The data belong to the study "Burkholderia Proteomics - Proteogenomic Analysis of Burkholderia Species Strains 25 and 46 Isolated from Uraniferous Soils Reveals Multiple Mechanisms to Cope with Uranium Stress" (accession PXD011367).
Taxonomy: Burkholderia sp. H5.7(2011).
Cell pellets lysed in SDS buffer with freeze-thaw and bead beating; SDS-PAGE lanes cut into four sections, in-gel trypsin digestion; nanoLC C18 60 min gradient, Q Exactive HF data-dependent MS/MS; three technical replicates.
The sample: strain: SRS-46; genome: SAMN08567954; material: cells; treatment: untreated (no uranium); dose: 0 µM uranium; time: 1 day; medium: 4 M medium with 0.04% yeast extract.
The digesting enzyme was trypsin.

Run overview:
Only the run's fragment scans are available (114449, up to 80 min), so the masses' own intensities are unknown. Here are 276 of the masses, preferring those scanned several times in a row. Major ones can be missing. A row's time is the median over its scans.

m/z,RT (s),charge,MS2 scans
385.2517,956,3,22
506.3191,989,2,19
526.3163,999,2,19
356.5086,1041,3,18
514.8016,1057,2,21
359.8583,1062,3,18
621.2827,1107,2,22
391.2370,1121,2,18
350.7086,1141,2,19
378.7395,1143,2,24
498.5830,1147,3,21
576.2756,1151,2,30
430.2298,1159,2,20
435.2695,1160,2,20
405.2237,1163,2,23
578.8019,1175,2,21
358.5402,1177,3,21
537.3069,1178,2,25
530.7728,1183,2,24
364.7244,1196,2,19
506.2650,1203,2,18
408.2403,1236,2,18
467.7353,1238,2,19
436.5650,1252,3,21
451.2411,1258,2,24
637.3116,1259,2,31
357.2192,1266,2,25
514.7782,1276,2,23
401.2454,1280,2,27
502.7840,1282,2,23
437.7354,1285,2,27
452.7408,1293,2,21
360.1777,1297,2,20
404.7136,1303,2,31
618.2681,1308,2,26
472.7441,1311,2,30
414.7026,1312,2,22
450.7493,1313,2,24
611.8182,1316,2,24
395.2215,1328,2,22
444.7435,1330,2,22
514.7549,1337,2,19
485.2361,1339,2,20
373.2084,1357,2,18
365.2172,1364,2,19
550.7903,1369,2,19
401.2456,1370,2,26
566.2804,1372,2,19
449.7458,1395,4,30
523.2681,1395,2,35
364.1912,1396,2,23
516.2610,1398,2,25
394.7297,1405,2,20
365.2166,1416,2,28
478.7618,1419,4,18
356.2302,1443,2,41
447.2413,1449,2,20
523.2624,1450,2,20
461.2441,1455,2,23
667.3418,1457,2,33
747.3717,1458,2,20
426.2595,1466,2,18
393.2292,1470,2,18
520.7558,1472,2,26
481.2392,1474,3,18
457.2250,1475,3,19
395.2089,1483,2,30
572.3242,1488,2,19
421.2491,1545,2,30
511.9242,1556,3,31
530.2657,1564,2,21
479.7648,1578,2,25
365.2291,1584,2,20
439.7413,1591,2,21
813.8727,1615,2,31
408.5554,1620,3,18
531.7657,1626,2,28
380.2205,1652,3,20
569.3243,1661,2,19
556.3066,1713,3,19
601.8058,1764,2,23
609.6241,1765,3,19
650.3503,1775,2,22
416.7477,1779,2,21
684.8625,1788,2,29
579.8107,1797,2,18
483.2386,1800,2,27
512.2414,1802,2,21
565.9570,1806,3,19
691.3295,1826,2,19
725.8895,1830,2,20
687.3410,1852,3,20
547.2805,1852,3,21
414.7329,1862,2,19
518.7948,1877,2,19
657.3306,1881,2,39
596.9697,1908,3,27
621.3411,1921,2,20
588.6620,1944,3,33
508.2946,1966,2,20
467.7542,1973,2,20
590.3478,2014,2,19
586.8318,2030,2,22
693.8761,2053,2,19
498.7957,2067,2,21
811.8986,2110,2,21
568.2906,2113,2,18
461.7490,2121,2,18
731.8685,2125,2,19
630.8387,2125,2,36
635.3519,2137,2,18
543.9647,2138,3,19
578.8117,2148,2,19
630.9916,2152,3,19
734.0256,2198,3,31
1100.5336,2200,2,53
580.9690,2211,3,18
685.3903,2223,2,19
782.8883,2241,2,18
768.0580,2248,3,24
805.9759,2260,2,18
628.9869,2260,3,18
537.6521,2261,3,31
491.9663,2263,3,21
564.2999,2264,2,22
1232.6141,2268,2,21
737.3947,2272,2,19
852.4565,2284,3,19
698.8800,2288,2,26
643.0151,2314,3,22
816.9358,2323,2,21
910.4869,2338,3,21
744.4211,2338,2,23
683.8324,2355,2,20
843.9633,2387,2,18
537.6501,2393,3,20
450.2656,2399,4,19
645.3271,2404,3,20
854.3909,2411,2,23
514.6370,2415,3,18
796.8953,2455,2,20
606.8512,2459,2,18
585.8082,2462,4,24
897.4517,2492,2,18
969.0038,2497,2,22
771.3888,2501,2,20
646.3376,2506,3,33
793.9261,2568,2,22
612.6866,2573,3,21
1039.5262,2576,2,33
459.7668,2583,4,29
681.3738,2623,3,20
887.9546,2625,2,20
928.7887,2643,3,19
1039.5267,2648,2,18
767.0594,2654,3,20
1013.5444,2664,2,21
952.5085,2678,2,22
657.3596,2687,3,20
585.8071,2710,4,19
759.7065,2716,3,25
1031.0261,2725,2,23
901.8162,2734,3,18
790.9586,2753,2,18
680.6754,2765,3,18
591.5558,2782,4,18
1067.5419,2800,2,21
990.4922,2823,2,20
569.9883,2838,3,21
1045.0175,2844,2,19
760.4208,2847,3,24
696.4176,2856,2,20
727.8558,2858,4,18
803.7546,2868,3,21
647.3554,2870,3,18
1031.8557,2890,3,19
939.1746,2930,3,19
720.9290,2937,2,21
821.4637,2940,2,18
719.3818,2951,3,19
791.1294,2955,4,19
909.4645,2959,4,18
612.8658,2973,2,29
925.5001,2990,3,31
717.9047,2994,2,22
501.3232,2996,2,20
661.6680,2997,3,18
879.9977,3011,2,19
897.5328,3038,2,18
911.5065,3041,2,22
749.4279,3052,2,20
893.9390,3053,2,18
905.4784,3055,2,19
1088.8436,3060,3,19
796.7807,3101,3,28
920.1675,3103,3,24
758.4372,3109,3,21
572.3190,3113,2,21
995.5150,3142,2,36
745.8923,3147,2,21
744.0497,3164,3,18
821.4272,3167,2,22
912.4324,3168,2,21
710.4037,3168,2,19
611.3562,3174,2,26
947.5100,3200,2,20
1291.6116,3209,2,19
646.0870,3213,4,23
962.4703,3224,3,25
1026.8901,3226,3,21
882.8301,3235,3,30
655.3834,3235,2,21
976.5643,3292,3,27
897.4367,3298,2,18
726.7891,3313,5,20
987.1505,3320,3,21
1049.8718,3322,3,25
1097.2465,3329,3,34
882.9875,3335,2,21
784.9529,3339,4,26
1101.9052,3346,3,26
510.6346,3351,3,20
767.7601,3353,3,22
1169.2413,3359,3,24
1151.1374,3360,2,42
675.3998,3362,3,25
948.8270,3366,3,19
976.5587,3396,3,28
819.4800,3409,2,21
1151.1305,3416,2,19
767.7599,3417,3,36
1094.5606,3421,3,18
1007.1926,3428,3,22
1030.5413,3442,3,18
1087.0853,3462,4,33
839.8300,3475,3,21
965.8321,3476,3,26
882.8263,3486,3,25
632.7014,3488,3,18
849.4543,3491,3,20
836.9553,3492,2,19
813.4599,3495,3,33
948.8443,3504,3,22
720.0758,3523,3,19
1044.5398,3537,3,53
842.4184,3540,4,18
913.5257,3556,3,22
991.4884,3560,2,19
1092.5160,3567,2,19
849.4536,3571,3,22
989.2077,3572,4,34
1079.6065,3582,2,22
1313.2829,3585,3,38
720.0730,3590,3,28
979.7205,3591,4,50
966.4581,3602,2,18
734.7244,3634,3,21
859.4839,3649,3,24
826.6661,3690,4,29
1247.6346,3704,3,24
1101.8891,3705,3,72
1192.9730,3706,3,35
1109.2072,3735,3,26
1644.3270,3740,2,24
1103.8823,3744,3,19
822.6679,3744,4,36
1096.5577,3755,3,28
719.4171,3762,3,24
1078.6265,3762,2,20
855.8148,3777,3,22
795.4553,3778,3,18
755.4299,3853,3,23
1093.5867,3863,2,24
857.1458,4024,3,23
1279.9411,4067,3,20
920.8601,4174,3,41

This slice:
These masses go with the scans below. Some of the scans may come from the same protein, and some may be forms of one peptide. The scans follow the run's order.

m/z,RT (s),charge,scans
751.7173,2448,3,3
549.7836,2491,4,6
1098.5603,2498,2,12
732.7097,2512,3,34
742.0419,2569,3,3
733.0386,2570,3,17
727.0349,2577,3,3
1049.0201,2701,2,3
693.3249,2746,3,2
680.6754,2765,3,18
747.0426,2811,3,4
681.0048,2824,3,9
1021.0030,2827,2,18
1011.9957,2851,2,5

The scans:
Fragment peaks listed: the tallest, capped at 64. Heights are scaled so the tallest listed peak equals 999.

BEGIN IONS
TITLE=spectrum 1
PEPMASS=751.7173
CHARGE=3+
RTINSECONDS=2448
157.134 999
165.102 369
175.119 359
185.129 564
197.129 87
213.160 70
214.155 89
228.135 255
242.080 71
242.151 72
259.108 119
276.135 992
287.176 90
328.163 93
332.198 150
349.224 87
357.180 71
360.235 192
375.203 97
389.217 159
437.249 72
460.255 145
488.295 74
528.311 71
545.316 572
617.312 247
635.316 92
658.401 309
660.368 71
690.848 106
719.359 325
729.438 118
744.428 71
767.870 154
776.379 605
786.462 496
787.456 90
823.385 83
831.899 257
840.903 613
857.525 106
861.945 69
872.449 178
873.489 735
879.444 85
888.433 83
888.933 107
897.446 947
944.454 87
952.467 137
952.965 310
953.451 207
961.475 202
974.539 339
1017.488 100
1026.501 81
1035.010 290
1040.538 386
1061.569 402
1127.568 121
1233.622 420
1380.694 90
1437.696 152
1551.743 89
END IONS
Fragment assignments: 175.119 = y1, 360.235 = y3, 488.295 = y4, 545.316 = y5, 658.401 = y6, 729.438 = y7, 786.462 = y8, 873.489 = y9, 437.249 = y9++, 974.539 = y10, 1061.569 = y11, 1233.622 = y12, 617.312 = y12++, 1380.694 = y13, 690.848 = y13++, 1437.696 = y14, 719.359 = y14++, 1551.743 = y15, 776.379 = y15++, 840.903 = y16++, 897.446 = y17++, 961.475 = y18++, 1035.010 = y19++, 185.129 = b2, 332.198 = b3, 460.255 = b4, 767.870 = y15-NH3++, 831.899 = y16-H2O++, 888.433 = y17-H2O++, 888.933 = y17-NH3++, 952.467 = y18-H2O++, 952.965 = y18-NH3++, 1026.501 = y19-NH3++, 157.134 = a2, 214.155 = int(QL-CO), 242.151 = int(QL), 276.135 = int(FQ), 357.180 = int(LEN), 389.217 = int(IFQ)
Proposed peptide: AIFQLENGFD(+57.02)STSGALGQGKR
P(correct): 0.90
Alternatives: none
Protein: Porin (JAO13_04185, A0A8I1AM16, Burkholderia cepacia)

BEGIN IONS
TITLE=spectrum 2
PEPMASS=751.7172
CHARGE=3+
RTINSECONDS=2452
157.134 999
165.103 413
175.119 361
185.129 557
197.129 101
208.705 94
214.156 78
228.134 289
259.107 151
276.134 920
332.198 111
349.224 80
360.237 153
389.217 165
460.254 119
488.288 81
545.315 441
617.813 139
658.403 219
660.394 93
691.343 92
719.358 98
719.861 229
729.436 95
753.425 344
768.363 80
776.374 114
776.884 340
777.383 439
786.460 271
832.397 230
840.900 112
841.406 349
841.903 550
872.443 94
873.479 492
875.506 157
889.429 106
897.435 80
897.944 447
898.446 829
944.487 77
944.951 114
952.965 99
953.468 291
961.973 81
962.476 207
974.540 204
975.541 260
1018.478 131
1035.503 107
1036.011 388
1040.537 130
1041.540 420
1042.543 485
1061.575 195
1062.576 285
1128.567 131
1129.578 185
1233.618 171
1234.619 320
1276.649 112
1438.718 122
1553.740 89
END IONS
The same precursor as scan 1 and at about the same time. Recurring here: scan 1's y8, y10, y11, y12, y14++, y15++, y16++ and y17++.
Fragment assignments: 175.119 = y1, 360.237 = y3, 488.288 = y4, 545.315 = y5, 658.403 = y6, 729.436 = y7, 786.460 = y8, 974.540 = y10, 1061.575 = y11, 1233.618 = y12, 719.358 = y14++, 776.374 = y15++, 840.900 = y16++, 897.435 = y17++, 185.129 = b2, 332.198 = b3, 460.254 = b4, 832.397 = y16-NH3++, 952.965 = y18-NH3++, 157.134 = a2, 389.217 = int(IFQ)
Proposed peptide: AIFQLENGFD(+57.02)STSGALGQGKR
P(correct): 0.90
Alternatives: none
Protein: Porin (JAO13_04185, A0A8I1AM16, Burkholderia cepacia)

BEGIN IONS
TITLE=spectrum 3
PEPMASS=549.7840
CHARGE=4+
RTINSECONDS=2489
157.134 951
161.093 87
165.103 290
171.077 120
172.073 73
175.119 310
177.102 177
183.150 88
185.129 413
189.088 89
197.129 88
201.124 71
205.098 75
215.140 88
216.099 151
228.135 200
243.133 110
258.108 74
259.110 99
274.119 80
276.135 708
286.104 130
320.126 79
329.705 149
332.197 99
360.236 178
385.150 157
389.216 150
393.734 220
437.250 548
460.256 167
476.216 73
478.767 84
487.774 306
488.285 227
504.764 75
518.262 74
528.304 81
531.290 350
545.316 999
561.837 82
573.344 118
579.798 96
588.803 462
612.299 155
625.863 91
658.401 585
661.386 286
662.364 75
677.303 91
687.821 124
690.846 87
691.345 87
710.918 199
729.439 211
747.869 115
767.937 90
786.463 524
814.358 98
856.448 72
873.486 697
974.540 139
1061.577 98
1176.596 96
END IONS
Compared with scan 2, this peptide measures about 57.02 Da lighter. The peaks in common include scan 2's y1, y3, y5, y6, y7, y8, y10 and y11. Moved by the same mass, divided by the ion's charge: scan 2's y12 to 1176.596, y14++ to 690.846, y15++ to 747.869.
Fragment assignments: 175.119 = y1, 360.236 = y3, 545.316 = y5, 658.401 = y6, 329.705 = y6++, 729.439 = y7, 786.463 = y8, 393.734 = y8++, 873.486 = y9, 437.250 = y9++, 974.540 = y10, 487.774 = y10++, 1061.577 = y11, 531.290 = y11++, 1176.596 = y12, 588.803 = y12++, 690.846 = y14++, 747.869 = y15++, 185.129 = b2, 332.197 = b3, 460.256 = b4, 573.344 = b5, 478.767 = y10-H2O++, 579.798 = y12-H2O++, 157.134 = a2, 161.093 = int(ST-CO), 171.077 = int(ST-H2O), 172.073 = int(NG), 177.102 = int(GF-CO), 189.088 = int(ST), 205.098 = int(GF), 215.140 = int(LE-CO), 216.099 = int(SGA), 243.133 = int(LE), 276.135 = int(FQ), 320.126 = int(GFD), 389.216 = int(IFQ), 518.262 = int(FQLE), 691.345 = y14++ isotope
Proposed peptide: AIFQLENGFDSTSGALGQGKR
P(correct): 0.99
Alternatives: none
Protein: Porin (JAO13_04185, A0A8I1AM16, Burkholderia cepacia)

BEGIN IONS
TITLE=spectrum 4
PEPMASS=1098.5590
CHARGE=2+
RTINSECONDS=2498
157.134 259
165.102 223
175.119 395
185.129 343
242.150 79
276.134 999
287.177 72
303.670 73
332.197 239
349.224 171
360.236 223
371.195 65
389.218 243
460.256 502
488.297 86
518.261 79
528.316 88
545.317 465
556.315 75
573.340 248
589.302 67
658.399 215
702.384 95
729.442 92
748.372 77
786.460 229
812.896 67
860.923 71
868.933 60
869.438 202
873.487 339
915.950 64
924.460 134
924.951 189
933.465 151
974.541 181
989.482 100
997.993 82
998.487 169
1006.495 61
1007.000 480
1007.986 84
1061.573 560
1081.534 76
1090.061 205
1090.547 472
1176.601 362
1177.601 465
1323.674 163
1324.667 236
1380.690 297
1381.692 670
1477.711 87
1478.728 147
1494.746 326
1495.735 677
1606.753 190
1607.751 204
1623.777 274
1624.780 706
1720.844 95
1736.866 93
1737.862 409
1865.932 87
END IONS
The same neutral mass as scan 3, at another charge and at about the same time. Shared peaks include that scan's y5, y6, y7, y8, y9, y10, y11 and y12.
Fragment assignments: 175.119 = y1, 360.236 = y3, 488.297 = y4, 545.317 = y5, 658.399 = y6, 729.442 = y7, 786.460 = y8, 873.487 = y9, 974.541 = y10, 1061.573 = y11, 1176.601 = y12, 1323.674 = y13, 1380.690 = y14, 1494.746 = y15, 1623.777 = y16, 1736.866 = y17, 868.933 = y17++, 1006.495 = y19++, 185.129 = b2, 332.197 = b3, 460.256 = b4, 573.340 = b5, 702.384 = b6, 1477.711 = y15-NH3, 1606.753 = y16-NH3, 924.460 = y18-NH3++, 997.993 = y19-NH3++, 556.315 = b5-NH3, 157.134 = a2, 242.150 = int(QL), 276.134 = int(FQ), 371.195 = int(QLE), 389.218 = int(IFQ), 518.261 = int(FQLE), 998.487 = y19-NH3++ isotope, 1177.601 = y12 isotope, 1324.667 = y13 isotope, 1607.751 = y16-NH3 isotope
Proposed peptide: AIFQLENGFDSTSGALGQGKR
P(correct): 0.99
Alternatives: none
Protein: Porin (JAO13_04185, A0A8I1AM16, Burkholderia cepacia)

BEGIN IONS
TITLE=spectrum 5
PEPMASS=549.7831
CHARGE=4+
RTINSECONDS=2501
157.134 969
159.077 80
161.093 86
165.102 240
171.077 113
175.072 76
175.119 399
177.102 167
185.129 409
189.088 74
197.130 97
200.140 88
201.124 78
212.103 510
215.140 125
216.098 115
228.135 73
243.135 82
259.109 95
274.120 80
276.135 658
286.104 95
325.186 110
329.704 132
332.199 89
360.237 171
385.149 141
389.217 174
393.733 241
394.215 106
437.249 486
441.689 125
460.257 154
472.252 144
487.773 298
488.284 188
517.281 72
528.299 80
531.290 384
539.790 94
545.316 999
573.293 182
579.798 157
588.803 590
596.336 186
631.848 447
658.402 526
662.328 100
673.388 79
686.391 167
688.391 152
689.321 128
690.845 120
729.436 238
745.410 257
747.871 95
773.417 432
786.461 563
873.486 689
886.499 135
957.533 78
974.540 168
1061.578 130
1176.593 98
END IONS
The same neutral mass as scan 4, in a different charge state and at about the same time. Recurring here: that scan's y5, y6, y7, y8, y9, y10, y11 and y12.
Fragment assignments: 175.119 = y1, 360.237 = y3, 545.316 = y5, 658.402 = y6, 329.704 = y6++, 729.436 = y7, 786.461 = y8, 393.733 = y8++, 873.486 = y9, 437.249 = y9++, 974.540 = y10, 487.773 = y10++, 1061.578 = y11, 531.290 = y11++, 1176.593 = y12, 588.803 = y12++, 690.845 = y14++, 747.871 = y15++, 185.129 = b2, 332.199 = b3, 460.257 = b4, 579.798 = y12-H2O++, 157.134 = a2, 161.093 = int(ST-CO), 171.077 = int(ST-H2O), 189.088 = int(ST), 215.140 = int(LE-CO), 216.098 = int(SGA), 243.135 = int(LE), 276.135 = int(FQ), 389.217 = int(IFQ)
Proposed peptide: AIFQLENGFDSTSGALGQGKR
P(correct): 0.99
Alternatives: none
Protein: Porin (JAO13_04185, A0A8I1AM16, Burkholderia cepacia)

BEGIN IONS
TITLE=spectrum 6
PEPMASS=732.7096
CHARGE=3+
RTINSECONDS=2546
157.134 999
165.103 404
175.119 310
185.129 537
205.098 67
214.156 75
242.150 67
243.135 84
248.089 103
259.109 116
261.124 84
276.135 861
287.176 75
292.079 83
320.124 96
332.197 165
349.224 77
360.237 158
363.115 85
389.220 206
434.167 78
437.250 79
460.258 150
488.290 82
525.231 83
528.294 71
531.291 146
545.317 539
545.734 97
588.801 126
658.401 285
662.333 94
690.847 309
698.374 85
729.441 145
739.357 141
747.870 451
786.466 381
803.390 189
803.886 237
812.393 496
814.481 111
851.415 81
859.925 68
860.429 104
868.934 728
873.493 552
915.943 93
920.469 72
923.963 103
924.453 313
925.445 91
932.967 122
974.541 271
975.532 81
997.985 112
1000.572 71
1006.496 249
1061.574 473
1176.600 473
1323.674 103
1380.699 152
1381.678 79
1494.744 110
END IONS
Same neutral mass as scan 3, in a different charge state. The peaks in common include that scan's y9++, y10, y11, y11++, y12, y12++, y14++ and y15++.
Fragment assignments: 175.119 = y1, 360.237 = y3, 488.290 = y4, 545.317 = y5, 658.401 = y6, 729.441 = y7, 786.466 = y8, 873.493 = y9, 437.250 = y9++, 974.541 = y10, 1061.574 = y11, 531.291 = y11++, 1176.600 = y12, 588.801 = y12++, 1323.674 = y13, 662.333 = y13++, 1380.699 = y14, 690.847 = y14++, 1494.744 = y15, 747.870 = y15++, 812.393 = y16++, 868.934 = y17++, 932.967 = y18++, 1006.496 = y19++, 185.129 = b2, 332.197 = b3, 460.258 = b4, 528.294 = y5-NH3, 739.357 = y15-NH3++, 803.390 = y16-H2O++, 803.886 = y16-NH3++, 859.925 = y17-H2O++, 860.429 = y17-NH3++, 923.963 = y18-H2O++, 924.453 = y18-NH3++, 997.985 = y19-NH3++, 157.134 = a2, 205.098 = int(GF), 214.156 = int(QL-CO), 242.150 = int(QL), 243.135 = int(LE), 276.135 = int(FQ), 320.124 = int(GFD), 389.220 = int(IFQ), 434.167 = int(NGFD)
Proposed peptide: AIFQLENGFDSTSGALGQGKR
P(correct): 0.99
Alternatives: none
Protein: Porin (JAO13_04185, A0A8I1AM16, Burkholderia cepacia)

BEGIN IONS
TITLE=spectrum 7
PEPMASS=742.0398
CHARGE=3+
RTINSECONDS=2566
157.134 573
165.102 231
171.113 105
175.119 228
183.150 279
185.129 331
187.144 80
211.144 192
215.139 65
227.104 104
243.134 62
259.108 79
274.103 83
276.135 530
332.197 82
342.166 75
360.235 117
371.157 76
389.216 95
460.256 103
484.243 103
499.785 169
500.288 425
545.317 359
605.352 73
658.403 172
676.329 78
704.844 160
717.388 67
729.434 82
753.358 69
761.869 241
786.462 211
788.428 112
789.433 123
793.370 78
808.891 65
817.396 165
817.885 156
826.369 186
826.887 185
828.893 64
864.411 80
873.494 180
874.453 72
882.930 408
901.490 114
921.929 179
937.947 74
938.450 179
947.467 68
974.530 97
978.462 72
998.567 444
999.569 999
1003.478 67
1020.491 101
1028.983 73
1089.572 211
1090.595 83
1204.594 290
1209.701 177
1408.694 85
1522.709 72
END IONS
Against scan 6, the neutral mass is about 27.99 Da heavier. Recurring here: that scan's y1, y3, y5, y6, y7, y8, y9 and y10. Shifted by that mass, divided by the ion's charge: that scan's y11 to 1089.572, y12 to 1204.594, y13++ to 676.329, y14 to 1408.694, y14++ to 704.844.
Fragment assignments: 175.119 = y1, 360.235 = y3, 545.317 = y5, 658.403 = y6, 729.434 = y7, 786.462 = y8, 873.494 = y9, 974.530 = y10, 1089.572 = y11, 1204.594 = y12, 676.329 = y13++, 1408.694 = y14, 704.844 = y14++, 1522.709 = y15, 761.869 = y15++, 882.930 = y17++, 1020.491 = y19++, 185.129 = b2, 332.197 = b3, 460.256 = b4, 753.358 = y15-NH3++, 817.396 = y16-H2O++, 817.885 = y16-NH3++, 937.947 = y18-H2O++, 938.450 = y18-NH3++, 1003.478 = b9-NH3, 157.134 = a2, 171.113 = int(LG), 215.139 = int(LE-CO), 243.134 = int(LE), 276.135 = int(FQ), 389.216 = int(IFQ)
Proposed peptide: AIFQLENGFDS(+27.99)TSGALGQGKR
P(correct): 0.75
Alternatives: AIFQLENGFDST(+27.99)SGALGQGKR (0.05)
Same sequence; the site is what is uncertain.
Protein: Porin (JAO13_04185, A0A8I1AM16, Burkholderia cepacia)

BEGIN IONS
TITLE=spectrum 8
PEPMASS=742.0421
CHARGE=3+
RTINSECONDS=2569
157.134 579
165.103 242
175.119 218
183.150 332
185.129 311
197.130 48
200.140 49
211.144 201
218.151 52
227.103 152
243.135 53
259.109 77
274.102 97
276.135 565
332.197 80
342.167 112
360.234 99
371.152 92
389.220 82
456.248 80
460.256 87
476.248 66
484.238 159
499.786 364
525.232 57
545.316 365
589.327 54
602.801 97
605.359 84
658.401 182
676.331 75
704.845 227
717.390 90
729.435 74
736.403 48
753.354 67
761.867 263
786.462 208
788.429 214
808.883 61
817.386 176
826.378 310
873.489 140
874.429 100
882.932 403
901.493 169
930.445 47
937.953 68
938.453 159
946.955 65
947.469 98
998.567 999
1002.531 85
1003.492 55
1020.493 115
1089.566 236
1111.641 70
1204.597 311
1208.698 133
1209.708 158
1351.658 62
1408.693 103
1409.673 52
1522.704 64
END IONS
Fragment assignments: 175.119 = y1, 360.234 = y3, 545.316 = y5, 658.401 = y6, 729.435 = y7, 786.462 = y8, 873.489 = y9, 1002.531 = y10, 1089.566 = y11, 1204.597 = y12, 602.801 = y12++, 1351.658 = y13, 676.331 = y13++, 1408.693 = y14, 704.845 = y14++, 761.867 = y15++, 826.378 = y16++, 882.932 = y17++, 946.955 = y18++, 1020.493 = y19++, 185.129 = b2, 332.197 = b3, 460.256 = b4, 753.354 = y15-NH3++, 817.386 = y16-H2O++, 874.429 = y17-NH3++, 937.953 = y18-H2O++, 938.453 = y18-NH3++, 1003.492 = b9-NH3, 157.134 = a2, 243.135 = int(LE), 274.102 = int(T(+27.99)SG), 276.135 = int(FQ), 389.220 = int(IFQ)
Proposed peptide: AIFQLENGFDST(+27.99)SGALGQGKR
P(correct): 0.45
Alternatives: AIFQLENGFDSTS(+27.99)GALGQGKR (0.40); AIFQLENGFDS(+27.99)TSGALGQGKR (0.05)
Same sequence; the site is what is uncertain.
Protein: Porin (JAO13_04185, A0A8I1AM16, Burkholderia cepacia)

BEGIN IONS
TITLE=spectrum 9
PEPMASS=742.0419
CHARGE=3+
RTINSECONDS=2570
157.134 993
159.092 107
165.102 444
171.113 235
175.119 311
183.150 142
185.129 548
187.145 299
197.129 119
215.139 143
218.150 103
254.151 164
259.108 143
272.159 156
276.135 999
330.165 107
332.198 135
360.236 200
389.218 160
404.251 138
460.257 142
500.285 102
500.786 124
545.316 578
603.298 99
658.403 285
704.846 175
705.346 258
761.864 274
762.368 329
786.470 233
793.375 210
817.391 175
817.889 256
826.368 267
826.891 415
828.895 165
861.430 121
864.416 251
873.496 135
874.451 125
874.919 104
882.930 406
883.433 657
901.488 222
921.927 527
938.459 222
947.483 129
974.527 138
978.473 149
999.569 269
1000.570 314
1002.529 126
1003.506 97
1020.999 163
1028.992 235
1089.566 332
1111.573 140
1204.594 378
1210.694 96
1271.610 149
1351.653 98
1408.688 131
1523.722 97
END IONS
Relative to scan 6, the neutral mass is about 28.00 Da heavier. Recurring here: that scan's b2, b3, b4, y1, y3, y5 and y6. Shifted by that mass: that scan's y9 to 901.488, y10 to 1002.529, y11 to 1089.566, y12 to 1204.594, y13 to 1351.653.
Fragment assignments: 175.119 = y1, 360.236 = y3, 545.316 = y5, 658.403 = y6, 901.488 = y9, 1002.529 = y10, 1089.566 = y11, 1204.594 = y12, 1351.653 = y13, 1408.688 = y14, 704.846 = y14++, 761.864 = y15++, 882.930 = y17++, 185.129 = b2, 332.198 = b3, 460.257 = b4, 817.391 = y16-H2O++, 157.134 = a2, 171.113 = int(LG), 276.135 = int(FQ), 389.218 = int(IFQ), 705.346 = y14++ isotope, 762.368 = y15++ isotope, 817.889 = y16-H2O++ isotope, 883.433 = y17++ isotope
Proposed peptide: AIFQLENGFDSTS(+27.99)GALGQGKR
P(correct): 0.55
Alternatives: AIFQLENGFDST(+27.99)SGALGQGKR (0.20); AIFQLENGFDS(+27.99)TSGALGQGKR (0.15)
Same sequence; the site is what is uncertain.
Protein: Porin (JAO13_04185, A0A8I1AM16, Burkholderia cepacia)

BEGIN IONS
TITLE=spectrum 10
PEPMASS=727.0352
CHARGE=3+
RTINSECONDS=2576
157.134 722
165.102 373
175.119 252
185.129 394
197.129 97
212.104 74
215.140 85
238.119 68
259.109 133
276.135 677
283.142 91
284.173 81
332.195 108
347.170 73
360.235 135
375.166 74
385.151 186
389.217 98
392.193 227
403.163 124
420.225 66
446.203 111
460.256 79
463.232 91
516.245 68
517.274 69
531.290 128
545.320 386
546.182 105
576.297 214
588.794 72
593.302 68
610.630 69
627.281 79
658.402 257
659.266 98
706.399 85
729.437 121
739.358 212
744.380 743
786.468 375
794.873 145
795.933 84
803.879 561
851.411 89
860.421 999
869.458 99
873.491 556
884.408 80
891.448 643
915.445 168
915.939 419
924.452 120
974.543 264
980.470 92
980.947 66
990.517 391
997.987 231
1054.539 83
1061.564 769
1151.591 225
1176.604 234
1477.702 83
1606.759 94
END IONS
Compared with scan 5, the neutral mass is about 17.02 Da lighter. Recurring here: scan 5's y7, y8, y9, y10, y11, y11++, y12 and y12++. Shifted by that mass, divided by the ion's charge: that scan's y15++ to 739.358.
Fragment assignments: 175.119 = y1, 360.235 = y3, 545.320 = y5, 658.402 = y6, 729.437 = y7, 786.468 = y8, 873.491 = y9, 974.543 = y10, 1061.564 = y11, 531.290 = y11++, 1176.604 = y12, 588.794 = y12++, 1477.702 = y15, 739.358 = y15++, 1606.759 = y16, 803.879 = y16++, 860.421 = y17++, 924.452 = y18++, 997.987 = y19++, 1054.539 = y20++, 185.129 = b2, 332.195 = b3, 460.256 = b4, 794.873 = y16-H2O++, 851.411 = y17-H2O++, 915.445 = y18-H2O++, 915.939 = y18-NH3++, 157.134 = a2, 276.135 = int(FQ), 389.217 = int(IFQ)
Proposed peptide: AIFQLEN(-17.03)GFDSTSGALGQGKR
P(correct): 0.70
Alternatives: none
Protein: Porin (JAO13_04185, A0A8I1AM16, Burkholderia cepacia), if the peptide is right

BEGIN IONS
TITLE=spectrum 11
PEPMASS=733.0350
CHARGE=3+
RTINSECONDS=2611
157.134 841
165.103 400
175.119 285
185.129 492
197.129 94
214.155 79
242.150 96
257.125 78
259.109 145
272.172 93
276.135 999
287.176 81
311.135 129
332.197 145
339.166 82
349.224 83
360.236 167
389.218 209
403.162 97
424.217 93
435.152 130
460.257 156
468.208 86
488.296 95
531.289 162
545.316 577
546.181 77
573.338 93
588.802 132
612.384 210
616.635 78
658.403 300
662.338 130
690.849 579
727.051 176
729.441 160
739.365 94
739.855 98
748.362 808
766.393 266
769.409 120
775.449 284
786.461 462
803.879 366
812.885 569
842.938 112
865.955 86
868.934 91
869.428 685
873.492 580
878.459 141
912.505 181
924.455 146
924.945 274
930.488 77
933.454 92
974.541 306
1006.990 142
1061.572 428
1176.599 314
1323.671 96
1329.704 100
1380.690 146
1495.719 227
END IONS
Relative to scan 6, the neutral mass is about 0.98 Da heavier. Shared peaks include scan 6's y11, y11++, y12, y12++, y13, y13++, y14 and y14++. Shifted by that mass, divided by the ion's charge: that scan's y15 to 1495.719, y15++ to 748.362, y16++ to 812.885, y17++ to 869.428, y18++ to 933.454.
Fragment assignments: 175.119 = y1, 360.236 = y3, 488.296 = y4, 545.316 = y5, 658.403 = y6, 729.441 = y7, 786.461 = y8, 873.492 = y9, 974.541 = y10, 1061.572 = y11, 531.289 = y11++, 1176.599 = y12, 588.802 = y12++, 1323.671 = y13, 662.338 = y13++, 1380.690 = y14, 690.849 = y14++, 1495.719 = y15, 748.362 = y15++, 812.885 = y16++, 869.428 = y17++, 933.454 = y18++, 1006.990 = y19++, 185.129 = b2, 332.197 = b3, 460.257 = b4, 573.338 = b5, 739.855 = y15-NH3++, 803.879 = y16-H2O++, 924.455 = y18-H2O++, 924.945 = y18-NH3++, 157.134 = a2, 214.155 = int(QL-CO), 242.150 = int(QL), 276.135 = int(FQ), 389.218 = int(IFQ), 435.152 = int(N(+0.98)GFD)
Proposed peptide: AIFQLEN(+0.98)GFDSTSGALGQGKR
P(correct): 0.99
Alternatives: none
Protein: Porin (JAO13_04185, A0A8I1AM16, Burkholderia cepacia)

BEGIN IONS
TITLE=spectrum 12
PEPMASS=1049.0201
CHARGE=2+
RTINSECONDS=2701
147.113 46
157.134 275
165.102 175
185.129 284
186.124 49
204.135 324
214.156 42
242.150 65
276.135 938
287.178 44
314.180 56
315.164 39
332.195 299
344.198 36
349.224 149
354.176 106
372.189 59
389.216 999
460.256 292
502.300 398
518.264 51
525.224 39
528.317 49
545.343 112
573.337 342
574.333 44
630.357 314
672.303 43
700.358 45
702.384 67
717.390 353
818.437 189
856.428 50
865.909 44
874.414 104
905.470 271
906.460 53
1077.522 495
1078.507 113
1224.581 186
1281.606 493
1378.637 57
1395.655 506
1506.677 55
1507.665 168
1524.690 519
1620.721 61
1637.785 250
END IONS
Against scan 5, the neutral mass is about 99.08 Da lighter. Shared peaks include that scan's b2, b3 and b4. Moved by the same mass: that scan's y7 to 630.357, y12 to 1077.522 (y11 here).
Fragment assignments: 147.113 = y1, 204.135 = y2, 389.216 = y4, 502.300 = y5, 630.357 = y7, 717.390 = y8, 818.437 = y9, 905.470 = y10, 1077.522 = y11, 1224.581 = y12, 1281.606 = y13, 1395.655 = y14, 1637.785 = y16, 185.129 = b2, 332.195 = b3, 460.256 = b4, 573.337 = b5, 702.384 = b6, 1524.690 = b14, 186.124 = y2-H2O, 314.180 = y3-H2O, 315.164 = y3-NH3, 372.189 = y4-NH3, 700.358 = y8-NH3, 1378.637 = y14-NH3, 874.414 = y17-H2O++, 856.428 = b8-NH3, 1506.677 = b14-H2O, 1507.665 = b14-NH3, 157.134 = a2, 545.343 = a5, 214.156 = int(QL-CO), 242.150 = int(QL), 276.135 = int(FQ), 518.264 = int(FQLE)
Proposed peptide: AIFQLENGFD(+57.02)STSGALGQGK
P(correct): 0.75
Alternatives: none
Protein: Porin (JAO13_04185, A0A8I1AM16, Burkholderia cepacia), if the peptide is right

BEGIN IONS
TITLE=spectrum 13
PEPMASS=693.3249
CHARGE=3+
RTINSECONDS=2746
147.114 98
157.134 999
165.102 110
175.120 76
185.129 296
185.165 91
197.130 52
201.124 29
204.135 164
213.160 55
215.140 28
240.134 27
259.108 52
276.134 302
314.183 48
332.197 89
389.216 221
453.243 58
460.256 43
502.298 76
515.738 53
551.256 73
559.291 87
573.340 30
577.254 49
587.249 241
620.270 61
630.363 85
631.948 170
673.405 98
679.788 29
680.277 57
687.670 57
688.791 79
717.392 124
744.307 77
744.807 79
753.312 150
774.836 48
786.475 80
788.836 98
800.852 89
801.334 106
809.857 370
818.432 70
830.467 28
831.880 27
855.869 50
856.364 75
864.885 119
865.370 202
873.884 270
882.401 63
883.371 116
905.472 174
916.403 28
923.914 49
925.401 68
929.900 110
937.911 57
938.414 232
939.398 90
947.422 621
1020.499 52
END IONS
Against scan 5, this peptide measures about 118.15 Da lighter. Recurring here: that scan's b2, b3 and b4.
Fragment assignments: 147.114 = y1, 204.135 = y2, 389.216 = y4, 502.298 = y5, 630.363 = y7, 717.392 = y8, 818.432 = y9, 905.472 = y10, 453.243 = y10++, 1020.499 = y11, 753.312 = y15++, 809.857 = y16++, 873.884 = y17++, 947.422 = y18++, 631.948 = y18+++, 185.129 = b2, 332.197 = b3, 460.256 = b4, 573.340 = b5, 744.307 = y15-H2O++, 744.807 = y15-NH3++, 800.852 = y16-H2O++, 801.334 = y16-NH3++, 864.885 = y17-H2O++, 865.370 = y17-NH3++, 938.414 = y18-H2O++, 314.183 = b3-H2O, 157.134 = a2, 276.134 = int(FQ)
Proposed peptide: AIFQLENGFDSTSGALGQGK plus a potassium ion in place of a proton (+37.956 Da), site not determined
P(correct): 0.90
Alternatives: none
Protein: Porin (JAO13_04185, A0A8I1AM16, Burkholderia cepacia)

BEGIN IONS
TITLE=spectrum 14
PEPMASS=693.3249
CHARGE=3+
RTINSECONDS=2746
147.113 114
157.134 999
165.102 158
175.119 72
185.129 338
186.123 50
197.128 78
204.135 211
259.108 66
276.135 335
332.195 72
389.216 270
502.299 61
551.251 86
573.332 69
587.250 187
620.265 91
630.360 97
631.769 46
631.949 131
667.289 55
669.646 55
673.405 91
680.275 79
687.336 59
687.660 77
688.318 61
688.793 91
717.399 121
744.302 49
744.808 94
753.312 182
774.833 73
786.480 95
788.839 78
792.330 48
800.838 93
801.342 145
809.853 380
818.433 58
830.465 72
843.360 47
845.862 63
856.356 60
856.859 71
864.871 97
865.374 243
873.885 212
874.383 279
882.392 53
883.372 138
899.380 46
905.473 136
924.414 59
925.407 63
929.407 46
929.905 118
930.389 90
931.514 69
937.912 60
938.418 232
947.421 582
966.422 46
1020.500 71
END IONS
Fragment assignments: none
Proposed peptide: not identified

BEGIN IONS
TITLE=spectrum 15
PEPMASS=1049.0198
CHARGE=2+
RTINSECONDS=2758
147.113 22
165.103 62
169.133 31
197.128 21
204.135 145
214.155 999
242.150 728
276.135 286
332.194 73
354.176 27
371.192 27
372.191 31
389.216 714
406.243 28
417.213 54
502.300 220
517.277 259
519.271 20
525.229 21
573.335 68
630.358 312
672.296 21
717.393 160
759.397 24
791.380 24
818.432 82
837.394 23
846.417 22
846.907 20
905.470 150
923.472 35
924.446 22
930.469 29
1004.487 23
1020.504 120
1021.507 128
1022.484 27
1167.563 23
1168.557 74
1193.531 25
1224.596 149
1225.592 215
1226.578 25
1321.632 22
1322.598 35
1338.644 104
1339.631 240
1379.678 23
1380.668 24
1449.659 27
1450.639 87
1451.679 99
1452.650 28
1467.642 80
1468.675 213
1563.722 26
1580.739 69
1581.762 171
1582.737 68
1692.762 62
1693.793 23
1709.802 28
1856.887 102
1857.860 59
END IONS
Relative to scan 13, the neutral mass is about 19.07 Da heavier. The peaks in common include that scan's y1, y2, y5, y8, y9, y10 and y11.
Fragment assignments: 147.113 = y1, 204.135 = y2, 332.194 = y3, 502.300 = y5, 573.335 = y6, 717.393 = y8, 818.432 = y9, 905.470 = y10, 1020.504 = y11, 1167.563 = y12, 1224.596 = y13, 1338.644 = y14, 1467.642 = y15, 1580.739 = y16, 242.150 = b2, 389.216 = b3, 517.277 = b4, 630.358 = b5, 759.397 = b6, 930.469 = b8, 1380.668 = b12, 372.191 = y4-NH3, 1563.722 = y16-NH3, 1449.659 = b13-H2O, 1450.639 = b13-NH3, 214.155 = a2, 276.135 = int(FQ), 371.192 = int(QLE), 1021.507 = y11 isotope, 1225.592 = y13 isotope
Proposed peptide: (+57.02)-AIFQLENGFDSTSGALGQGK
P(correct): 0.70
Alternatives: none
Protein: Porin (JAO13_04185, A0A8I1AM16, Burkholderia cepacia), if the peptide is right

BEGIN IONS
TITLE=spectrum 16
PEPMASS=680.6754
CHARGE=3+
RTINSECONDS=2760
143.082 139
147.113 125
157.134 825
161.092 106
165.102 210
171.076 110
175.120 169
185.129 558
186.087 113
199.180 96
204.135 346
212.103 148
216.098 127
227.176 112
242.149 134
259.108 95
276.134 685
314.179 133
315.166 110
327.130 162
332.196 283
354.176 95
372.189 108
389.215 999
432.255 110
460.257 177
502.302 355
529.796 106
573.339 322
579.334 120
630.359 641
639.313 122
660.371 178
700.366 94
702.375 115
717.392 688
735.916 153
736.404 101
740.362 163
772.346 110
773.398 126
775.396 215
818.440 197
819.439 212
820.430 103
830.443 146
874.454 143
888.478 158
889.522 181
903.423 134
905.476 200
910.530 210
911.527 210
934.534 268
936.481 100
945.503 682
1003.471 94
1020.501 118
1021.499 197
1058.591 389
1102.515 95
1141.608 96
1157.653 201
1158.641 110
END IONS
Relative to scan 13, the neutral mass is about 37.95 Da lighter. Recurring here: scan 13's y1, y2, y4, y5, y7, y8, y9 and y10.
Fragment assignments: 147.113 = y1, 204.135 = y2, 389.215 = y4, 502.302 = y5, 630.359 = y7, 717.392 = y8, 818.440 = y9, 905.476 = y10, 185.129 = b2, 332.196 = b3, 460.257 = b4, 573.339 = b5, 702.375 = b6, 315.166 = y3-NH3, 372.189 = y4-NH3, 700.366 = y8-NH3, 157.134 = a2, 1020.501 = prec++, 186.087 = int(GQ), 216.098 = int(SGA), 242.149 = int(QL), 276.134 = int(FQ)
Proposed peptide: AIFQLENGFDSTSGALGQGK
P(correct): 0.99
Alternatives: none
Protein: Porin (JAO13_04185, A0A8I1AM16, Burkholderia cepacia)

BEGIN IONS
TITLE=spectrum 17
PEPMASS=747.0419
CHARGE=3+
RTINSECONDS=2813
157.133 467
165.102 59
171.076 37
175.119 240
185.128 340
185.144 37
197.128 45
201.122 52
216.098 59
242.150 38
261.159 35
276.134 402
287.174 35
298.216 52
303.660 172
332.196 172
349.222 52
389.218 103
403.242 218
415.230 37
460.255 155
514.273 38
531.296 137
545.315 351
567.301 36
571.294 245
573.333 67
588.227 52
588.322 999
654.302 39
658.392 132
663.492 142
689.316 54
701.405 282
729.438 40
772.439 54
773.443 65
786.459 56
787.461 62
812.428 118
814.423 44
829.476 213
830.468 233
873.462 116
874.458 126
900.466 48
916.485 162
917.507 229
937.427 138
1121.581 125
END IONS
Compared with scan 2, the neutral mass is about 14.03 Da lighter. Recurring here: that scan's b2, b3, b4 and y1. Moved by the same mass: that scan's y5 to 531.296 (y4 here), y8 to 772.439 (y7 here).
Fragment assignments: 175.119 = y1, 403.242 = y3, 531.296 = y4, 588.322 = y5, 701.405 = y6, 772.439 = y7, 829.476 = y8, 415.230 = y8++, 916.485 = y9, 185.128 = b2, 332.196 = b3, 460.255 = b4, 573.333 = b5, 873.462 = b8, 165.102 = y2-NH3++, 514.273 = y4-NH3, 571.294 = y5-NH3, 812.428 = y8-NH3, 157.133 = a2, 216.098 = int(SGA), 242.150 = int(QL), 261.159 = int(IF), 276.134 = int(FQ), 389.218 = int(IFQ), 874.458 = b8 isotope
Proposed peptide: AIFQLENGFDSTSGALGQGK(+43.01)R
P(correct): 0.90
Alternatives: none
Protein: Porin (JAO13_04185, A0A8I1AM16, Burkholderia cepacia)

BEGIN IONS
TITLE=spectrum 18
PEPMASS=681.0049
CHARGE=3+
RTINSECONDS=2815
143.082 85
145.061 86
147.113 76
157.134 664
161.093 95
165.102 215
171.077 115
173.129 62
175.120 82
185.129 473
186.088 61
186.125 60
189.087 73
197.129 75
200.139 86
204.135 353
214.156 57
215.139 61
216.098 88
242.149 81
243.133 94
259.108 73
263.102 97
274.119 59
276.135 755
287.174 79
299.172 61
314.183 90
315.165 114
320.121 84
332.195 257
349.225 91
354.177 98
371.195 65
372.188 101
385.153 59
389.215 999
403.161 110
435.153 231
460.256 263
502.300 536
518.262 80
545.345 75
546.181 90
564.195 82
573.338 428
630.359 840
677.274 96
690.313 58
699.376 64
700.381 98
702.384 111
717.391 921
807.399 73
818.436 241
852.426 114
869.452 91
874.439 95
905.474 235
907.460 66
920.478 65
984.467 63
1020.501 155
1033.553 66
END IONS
Compared with scan 16, the neutral mass is about 0.99 Da heavier. The peaks in common include that scan's y1, y2, y4, y5, y7, y8, y9 and y10.
Fragment assignments: 147.113 = y1, 204.135 = y2, 389.215 = y4, 502.300 = y5, 287.174 = y6++, 630.359 = y7, 717.391 = y8, 818.436 = y9, 905.474 = y10, 1020.501 = y11, 185.129 = b2, 332.195 = b3, 460.256 = b4, 573.338 = b5, 702.384 = b6, 874.439 = b8, 186.125 = y2-H2O, 314.183 = y3-H2O, 315.165 = y3-NH3, 372.188 = y4-NH3, 699.376 = y8-H2O, 157.134 = a2, 545.345 = a5, 145.061 = int(SG), 161.093 = int(ST-CO), 171.077 = int(ST-H2O), 186.088 = int(GQ), 189.087 = int(ST), 214.156 = int(QL-CO), 215.139 = int(LE-CO), 216.098 = int(SGA), 242.149 = int(QL), 243.133 = int(LE), 263.102 = int(FD), 276.135 = int(FQ), 299.172 = int(LGQ), 371.195 = int(QLE), 435.153 = int(N(+0.98)GFD), 518.262 = int(FQLE)
Proposed peptide: AIFQLEN(+0.98)GFDSTSGALGQGK
P(correct): 0.90
Alternatives: none
Protein: Porin (JAO13_04185, A0A8I1AM16, Burkholderia cepacia)

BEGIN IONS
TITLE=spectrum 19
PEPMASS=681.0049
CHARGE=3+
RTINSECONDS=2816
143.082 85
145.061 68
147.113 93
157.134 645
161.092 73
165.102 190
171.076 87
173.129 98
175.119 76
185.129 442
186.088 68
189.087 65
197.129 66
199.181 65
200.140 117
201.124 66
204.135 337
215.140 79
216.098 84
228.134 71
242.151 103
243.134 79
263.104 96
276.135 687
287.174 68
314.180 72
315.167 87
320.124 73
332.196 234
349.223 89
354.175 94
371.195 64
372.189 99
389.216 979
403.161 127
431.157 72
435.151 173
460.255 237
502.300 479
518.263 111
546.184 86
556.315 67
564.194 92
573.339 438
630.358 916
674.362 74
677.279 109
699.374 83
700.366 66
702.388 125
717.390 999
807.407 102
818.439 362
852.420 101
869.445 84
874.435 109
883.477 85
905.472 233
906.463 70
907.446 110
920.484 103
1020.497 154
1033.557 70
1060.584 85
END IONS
Same precursor as scan 18 and at about the same time. The peaks in common include that scan's y4, y5, y6++, y7, y8, y9, y10 and y11.
Fragment assignments: 147.113 = y1, 204.135 = y2, 389.216 = y4, 502.300 = y5, 287.174 = y6++, 630.358 = y7, 717.390 = y8, 818.439 = y9, 905.472 = y10, 1020.497 = y11, 185.129 = b2, 332.196 = b3, 460.255 = b4, 573.339 = b5, 702.388 = b6, 874.435 = b8, 315.167 = y3-NH3, 372.189 = y4-NH3, 699.374 = y8-H2O, 700.366 = y8-NH3, 556.315 = b5-NH3, 157.134 = a2, 145.061 = int(SG), 161.092 = int(ST-CO), 171.076 = int(ST-H2O), 186.088 = int(GQ), 189.087 = int(ST), 215.140 = int(LE-CO), 216.098 = int(SGA), 242.151 = int(QL), 243.134 = int(LE), 263.104 = int(FD), 276.135 = int(FQ), 320.124 = int(N(+0.98)GF), 371.195 = int(QLE), 435.151 = int(N(+0.98)GFD), 518.263 = int(FQLE)
Proposed peptide: AIFQLEN(+0.98)GFDSTSGALGQGK
P(correct): 0.90
Alternatives: none
Protein: Porin (JAO13_04185, A0A8I1AM16, Burkholderia cepacia)

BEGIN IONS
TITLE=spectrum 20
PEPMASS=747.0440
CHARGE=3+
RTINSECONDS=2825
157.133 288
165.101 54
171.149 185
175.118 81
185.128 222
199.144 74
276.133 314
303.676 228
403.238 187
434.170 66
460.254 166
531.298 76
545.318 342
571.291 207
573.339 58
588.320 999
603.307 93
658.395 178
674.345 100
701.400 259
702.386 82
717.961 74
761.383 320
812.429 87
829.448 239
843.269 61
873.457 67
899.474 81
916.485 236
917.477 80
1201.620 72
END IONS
Same precursor as scan 17 and at about the same time. The peaks in common include scan 17's b5, b8, y1, y3, y4, y5, y6 and y9.
Fragment assignments: 175.118 = y1, 403.238 = y3, 531.298 = y4, 588.320 = y5, 701.400 = y6, 829.448 = y8, 916.485 = y9, 185.128 = b2, 460.254 = b4, 573.339 = b5, 702.386 = b6, 873.457 = b8, 165.101 = y2-NH3++, 571.291 = y5-NH3, 812.429 = y8-NH3, 899.474 = y9-NH3, 157.133 = a2, 276.133 = int(FQ)
Proposed peptide: AIFQLENGFDSTSGALGQGK(+43.01)R
P(correct): 0.90
Alternatives: none
Protein: Porin (JAO13_04185, A0A8I1AM16, Burkholderia cepacia)

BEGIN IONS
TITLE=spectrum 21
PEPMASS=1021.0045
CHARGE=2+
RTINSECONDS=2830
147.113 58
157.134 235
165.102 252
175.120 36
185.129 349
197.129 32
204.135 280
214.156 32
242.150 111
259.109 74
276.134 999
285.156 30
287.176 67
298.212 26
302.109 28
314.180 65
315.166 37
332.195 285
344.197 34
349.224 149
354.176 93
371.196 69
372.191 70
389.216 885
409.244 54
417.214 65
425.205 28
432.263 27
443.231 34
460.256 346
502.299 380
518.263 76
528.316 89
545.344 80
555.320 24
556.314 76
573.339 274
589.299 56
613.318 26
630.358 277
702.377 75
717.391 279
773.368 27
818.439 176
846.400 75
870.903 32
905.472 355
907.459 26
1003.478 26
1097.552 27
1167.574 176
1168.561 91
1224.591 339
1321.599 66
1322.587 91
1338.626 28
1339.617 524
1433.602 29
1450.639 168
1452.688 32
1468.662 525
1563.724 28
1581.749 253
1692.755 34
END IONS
The same neutral mass as scan 18, in a different charge state and at about the same time. The peaks in common include scan 18's y1, y2, y4, y5, y7, y8, y9 and y10.
Fragment assignments: 147.113 = y1, 204.135 = y2, 389.216 = y4, 502.299 = y5, 630.358 = y7, 717.391 = y8, 818.439 = y9, 905.472 = y10, 1167.574 = y12, 1224.591 = y13, 1339.617 = y14, 1581.749 = y16, 185.129 = b2, 332.195 = b3, 460.256 = b4, 573.339 = b5, 702.377 = b6, 1468.662 = b14, 314.180 = y3-H2O, 315.166 = y3-NH3, 372.191 = y4-NH3, 1321.599 = y14-H2O, 1322.587 = y14-NH3, 1563.724 = y16-H2O, 846.400 = y17-H2O++, 443.231 = b4-NH3, 556.314 = b5-NH3, 1450.639 = b14-H2O, 157.134 = a2, 432.263 = a4, 545.344 = a5, 214.156 = int(QL-CO), 242.150 = int(QL), 276.134 = int(FQ), 371.196 = int(QLE), 518.263 = int(FQLE)
Proposed peptide: AIFQLEN(+0.98)GFDSTSGALGQGK
P(correct): 0.99
Alternatives: none
Protein: Porin (JAO13_04185, A0A8I1AM16, Burkholderia cepacia)

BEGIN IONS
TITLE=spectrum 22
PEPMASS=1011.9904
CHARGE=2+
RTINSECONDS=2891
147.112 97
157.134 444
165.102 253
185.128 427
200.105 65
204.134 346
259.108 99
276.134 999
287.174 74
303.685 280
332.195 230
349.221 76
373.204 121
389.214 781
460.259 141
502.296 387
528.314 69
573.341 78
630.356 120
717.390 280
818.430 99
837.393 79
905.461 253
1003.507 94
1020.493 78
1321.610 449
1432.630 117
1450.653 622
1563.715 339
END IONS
Against scan 16, the neutral mass is about 17.04 Da lighter. The peaks in common include that scan's y1, y2, y4, y5, y7, y8, y9 and y10.
Fragment assignments: 147.112 = y1, 204.134 = y2, 389.214 = y4, 502.296 = y5, 630.356 = y7, 717.390 = y8, 818.430 = y9, 905.461 = y10, 1020.493 = y11, 1321.610 = y14, 1563.715 = y16, 185.128 = b2, 332.195 = b3, 460.259 = b4, 573.341 = b5, 1003.507 = b9, 1450.653 = b14, 837.393 = y17-H2O++, 1432.630 = b14-H2O, 157.134 = a2, 276.134 = int(FQ)
Proposed peptide: AIFQLEN(-17.03)GFDSTSGALGQGK
P(correct): 0.70
Alternatives: none
Protein: Porin (JAO13_04185, A0A8I1AM16, Burkholderia cepacia), if the peptide is right

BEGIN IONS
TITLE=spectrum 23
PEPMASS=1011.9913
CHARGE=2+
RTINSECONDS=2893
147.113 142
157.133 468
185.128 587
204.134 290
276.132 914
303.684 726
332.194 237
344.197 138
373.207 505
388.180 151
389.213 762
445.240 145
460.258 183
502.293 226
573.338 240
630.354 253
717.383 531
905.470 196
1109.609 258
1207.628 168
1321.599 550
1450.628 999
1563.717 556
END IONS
Against scan 16, the neutral mass is about 17.04 Da lighter. The peaks in common include scan 16's b5, y1, y2, y4, y5, y7, y8 and y10.
Fragment assignments: 147.113 = y1, 204.134 = y2, 389.213 = y4, 502.293 = y5, 630.354 = y7, 717.383 = y8, 905.470 = y10, 1321.599 = y14, 1563.717 = y16, 185.128 = b2, 332.194 = b3, 460.258 = b4, 573.338 = b5, 1450.628 = b14, 157.133 = a2, 276.132 = int(FQ)
Proposed peptide: AIFQLEN(-17.03)GFDSTSGALGQGK
P(correct): 0.70
Alternatives: none
Protein: Porin (JAO13_04185, A0A8I1AM16, Burkholderia cepacia), if the peptide is right

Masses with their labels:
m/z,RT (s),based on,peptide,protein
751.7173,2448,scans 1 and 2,AIFQLENGFD(+57.02)STSGALGQGKR,Porin (A0A8I1AM16)
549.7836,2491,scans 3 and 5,AIFQLENGFDSTSGALGQGKR,Porin (A0A8I1AM16)
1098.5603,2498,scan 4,AIFQLENGFDSTSGALGQGKR,Porin (A0A8I1AM16)
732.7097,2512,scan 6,AIFQLENGFDSTSGALGQGKR,Porin (A0A8I1AM16)
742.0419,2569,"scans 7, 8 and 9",AIFQLENGFDS(+27.99)TSGALGQGKR (site uncertain),Porin (A0A8I1AM16)
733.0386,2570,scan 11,AIFQLEN(+0.98)GFDSTSGALGQGKR,Porin (A0A8I1AM16)
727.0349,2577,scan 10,AIFQLEN(-17.03)GFDSTSGALGQGKR (uncertain),"Porin (A0A8I1AM16), if the peptide is right"
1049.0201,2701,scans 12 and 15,AIFQLENGFD(+57.02)STSGALGQGK (uncertain),"Porin (A0A8I1AM16), if the peptide is right"
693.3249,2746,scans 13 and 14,AIFQLENGFDSTSGALGQGK with a potassium ion in place of a proton (+37.956 Da) (unlocalised),Porin (A0A8I1AM16)
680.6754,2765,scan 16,AIFQLENGFDSTSGALGQGK,Porin (A0A8I1AM16)
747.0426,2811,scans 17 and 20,AIFQLENGFDSTSGALGQGK(+43.01)R,Porin (A0A8I1AM16)
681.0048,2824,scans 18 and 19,AIFQLEN(+0.98)GFDSTSGALGQGK,Porin (A0A8I1AM16)
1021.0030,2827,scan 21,AIFQLEN(+0.98)GFDSTSGALGQGK,Porin (A0A8I1AM16)
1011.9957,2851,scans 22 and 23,AIFQLEN(-17.03)GFDSTSGALGQGK (uncertain),"Porin (A0A8I1AM16), if the peptide is right"

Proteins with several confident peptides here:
- Scans 1, 2, 3, 4, 5, 6, 7, 8, 9, 11, 13, 16, 17, 18, 19, 20 and 21: 2 peptides of Porin (JAO13_04185, A0A8I1AM16, Burkholderia cepacia). These scans cover residues 76-96 of its 385 residues. Scans 10, 12, 15, 22 and 23 may belong here too.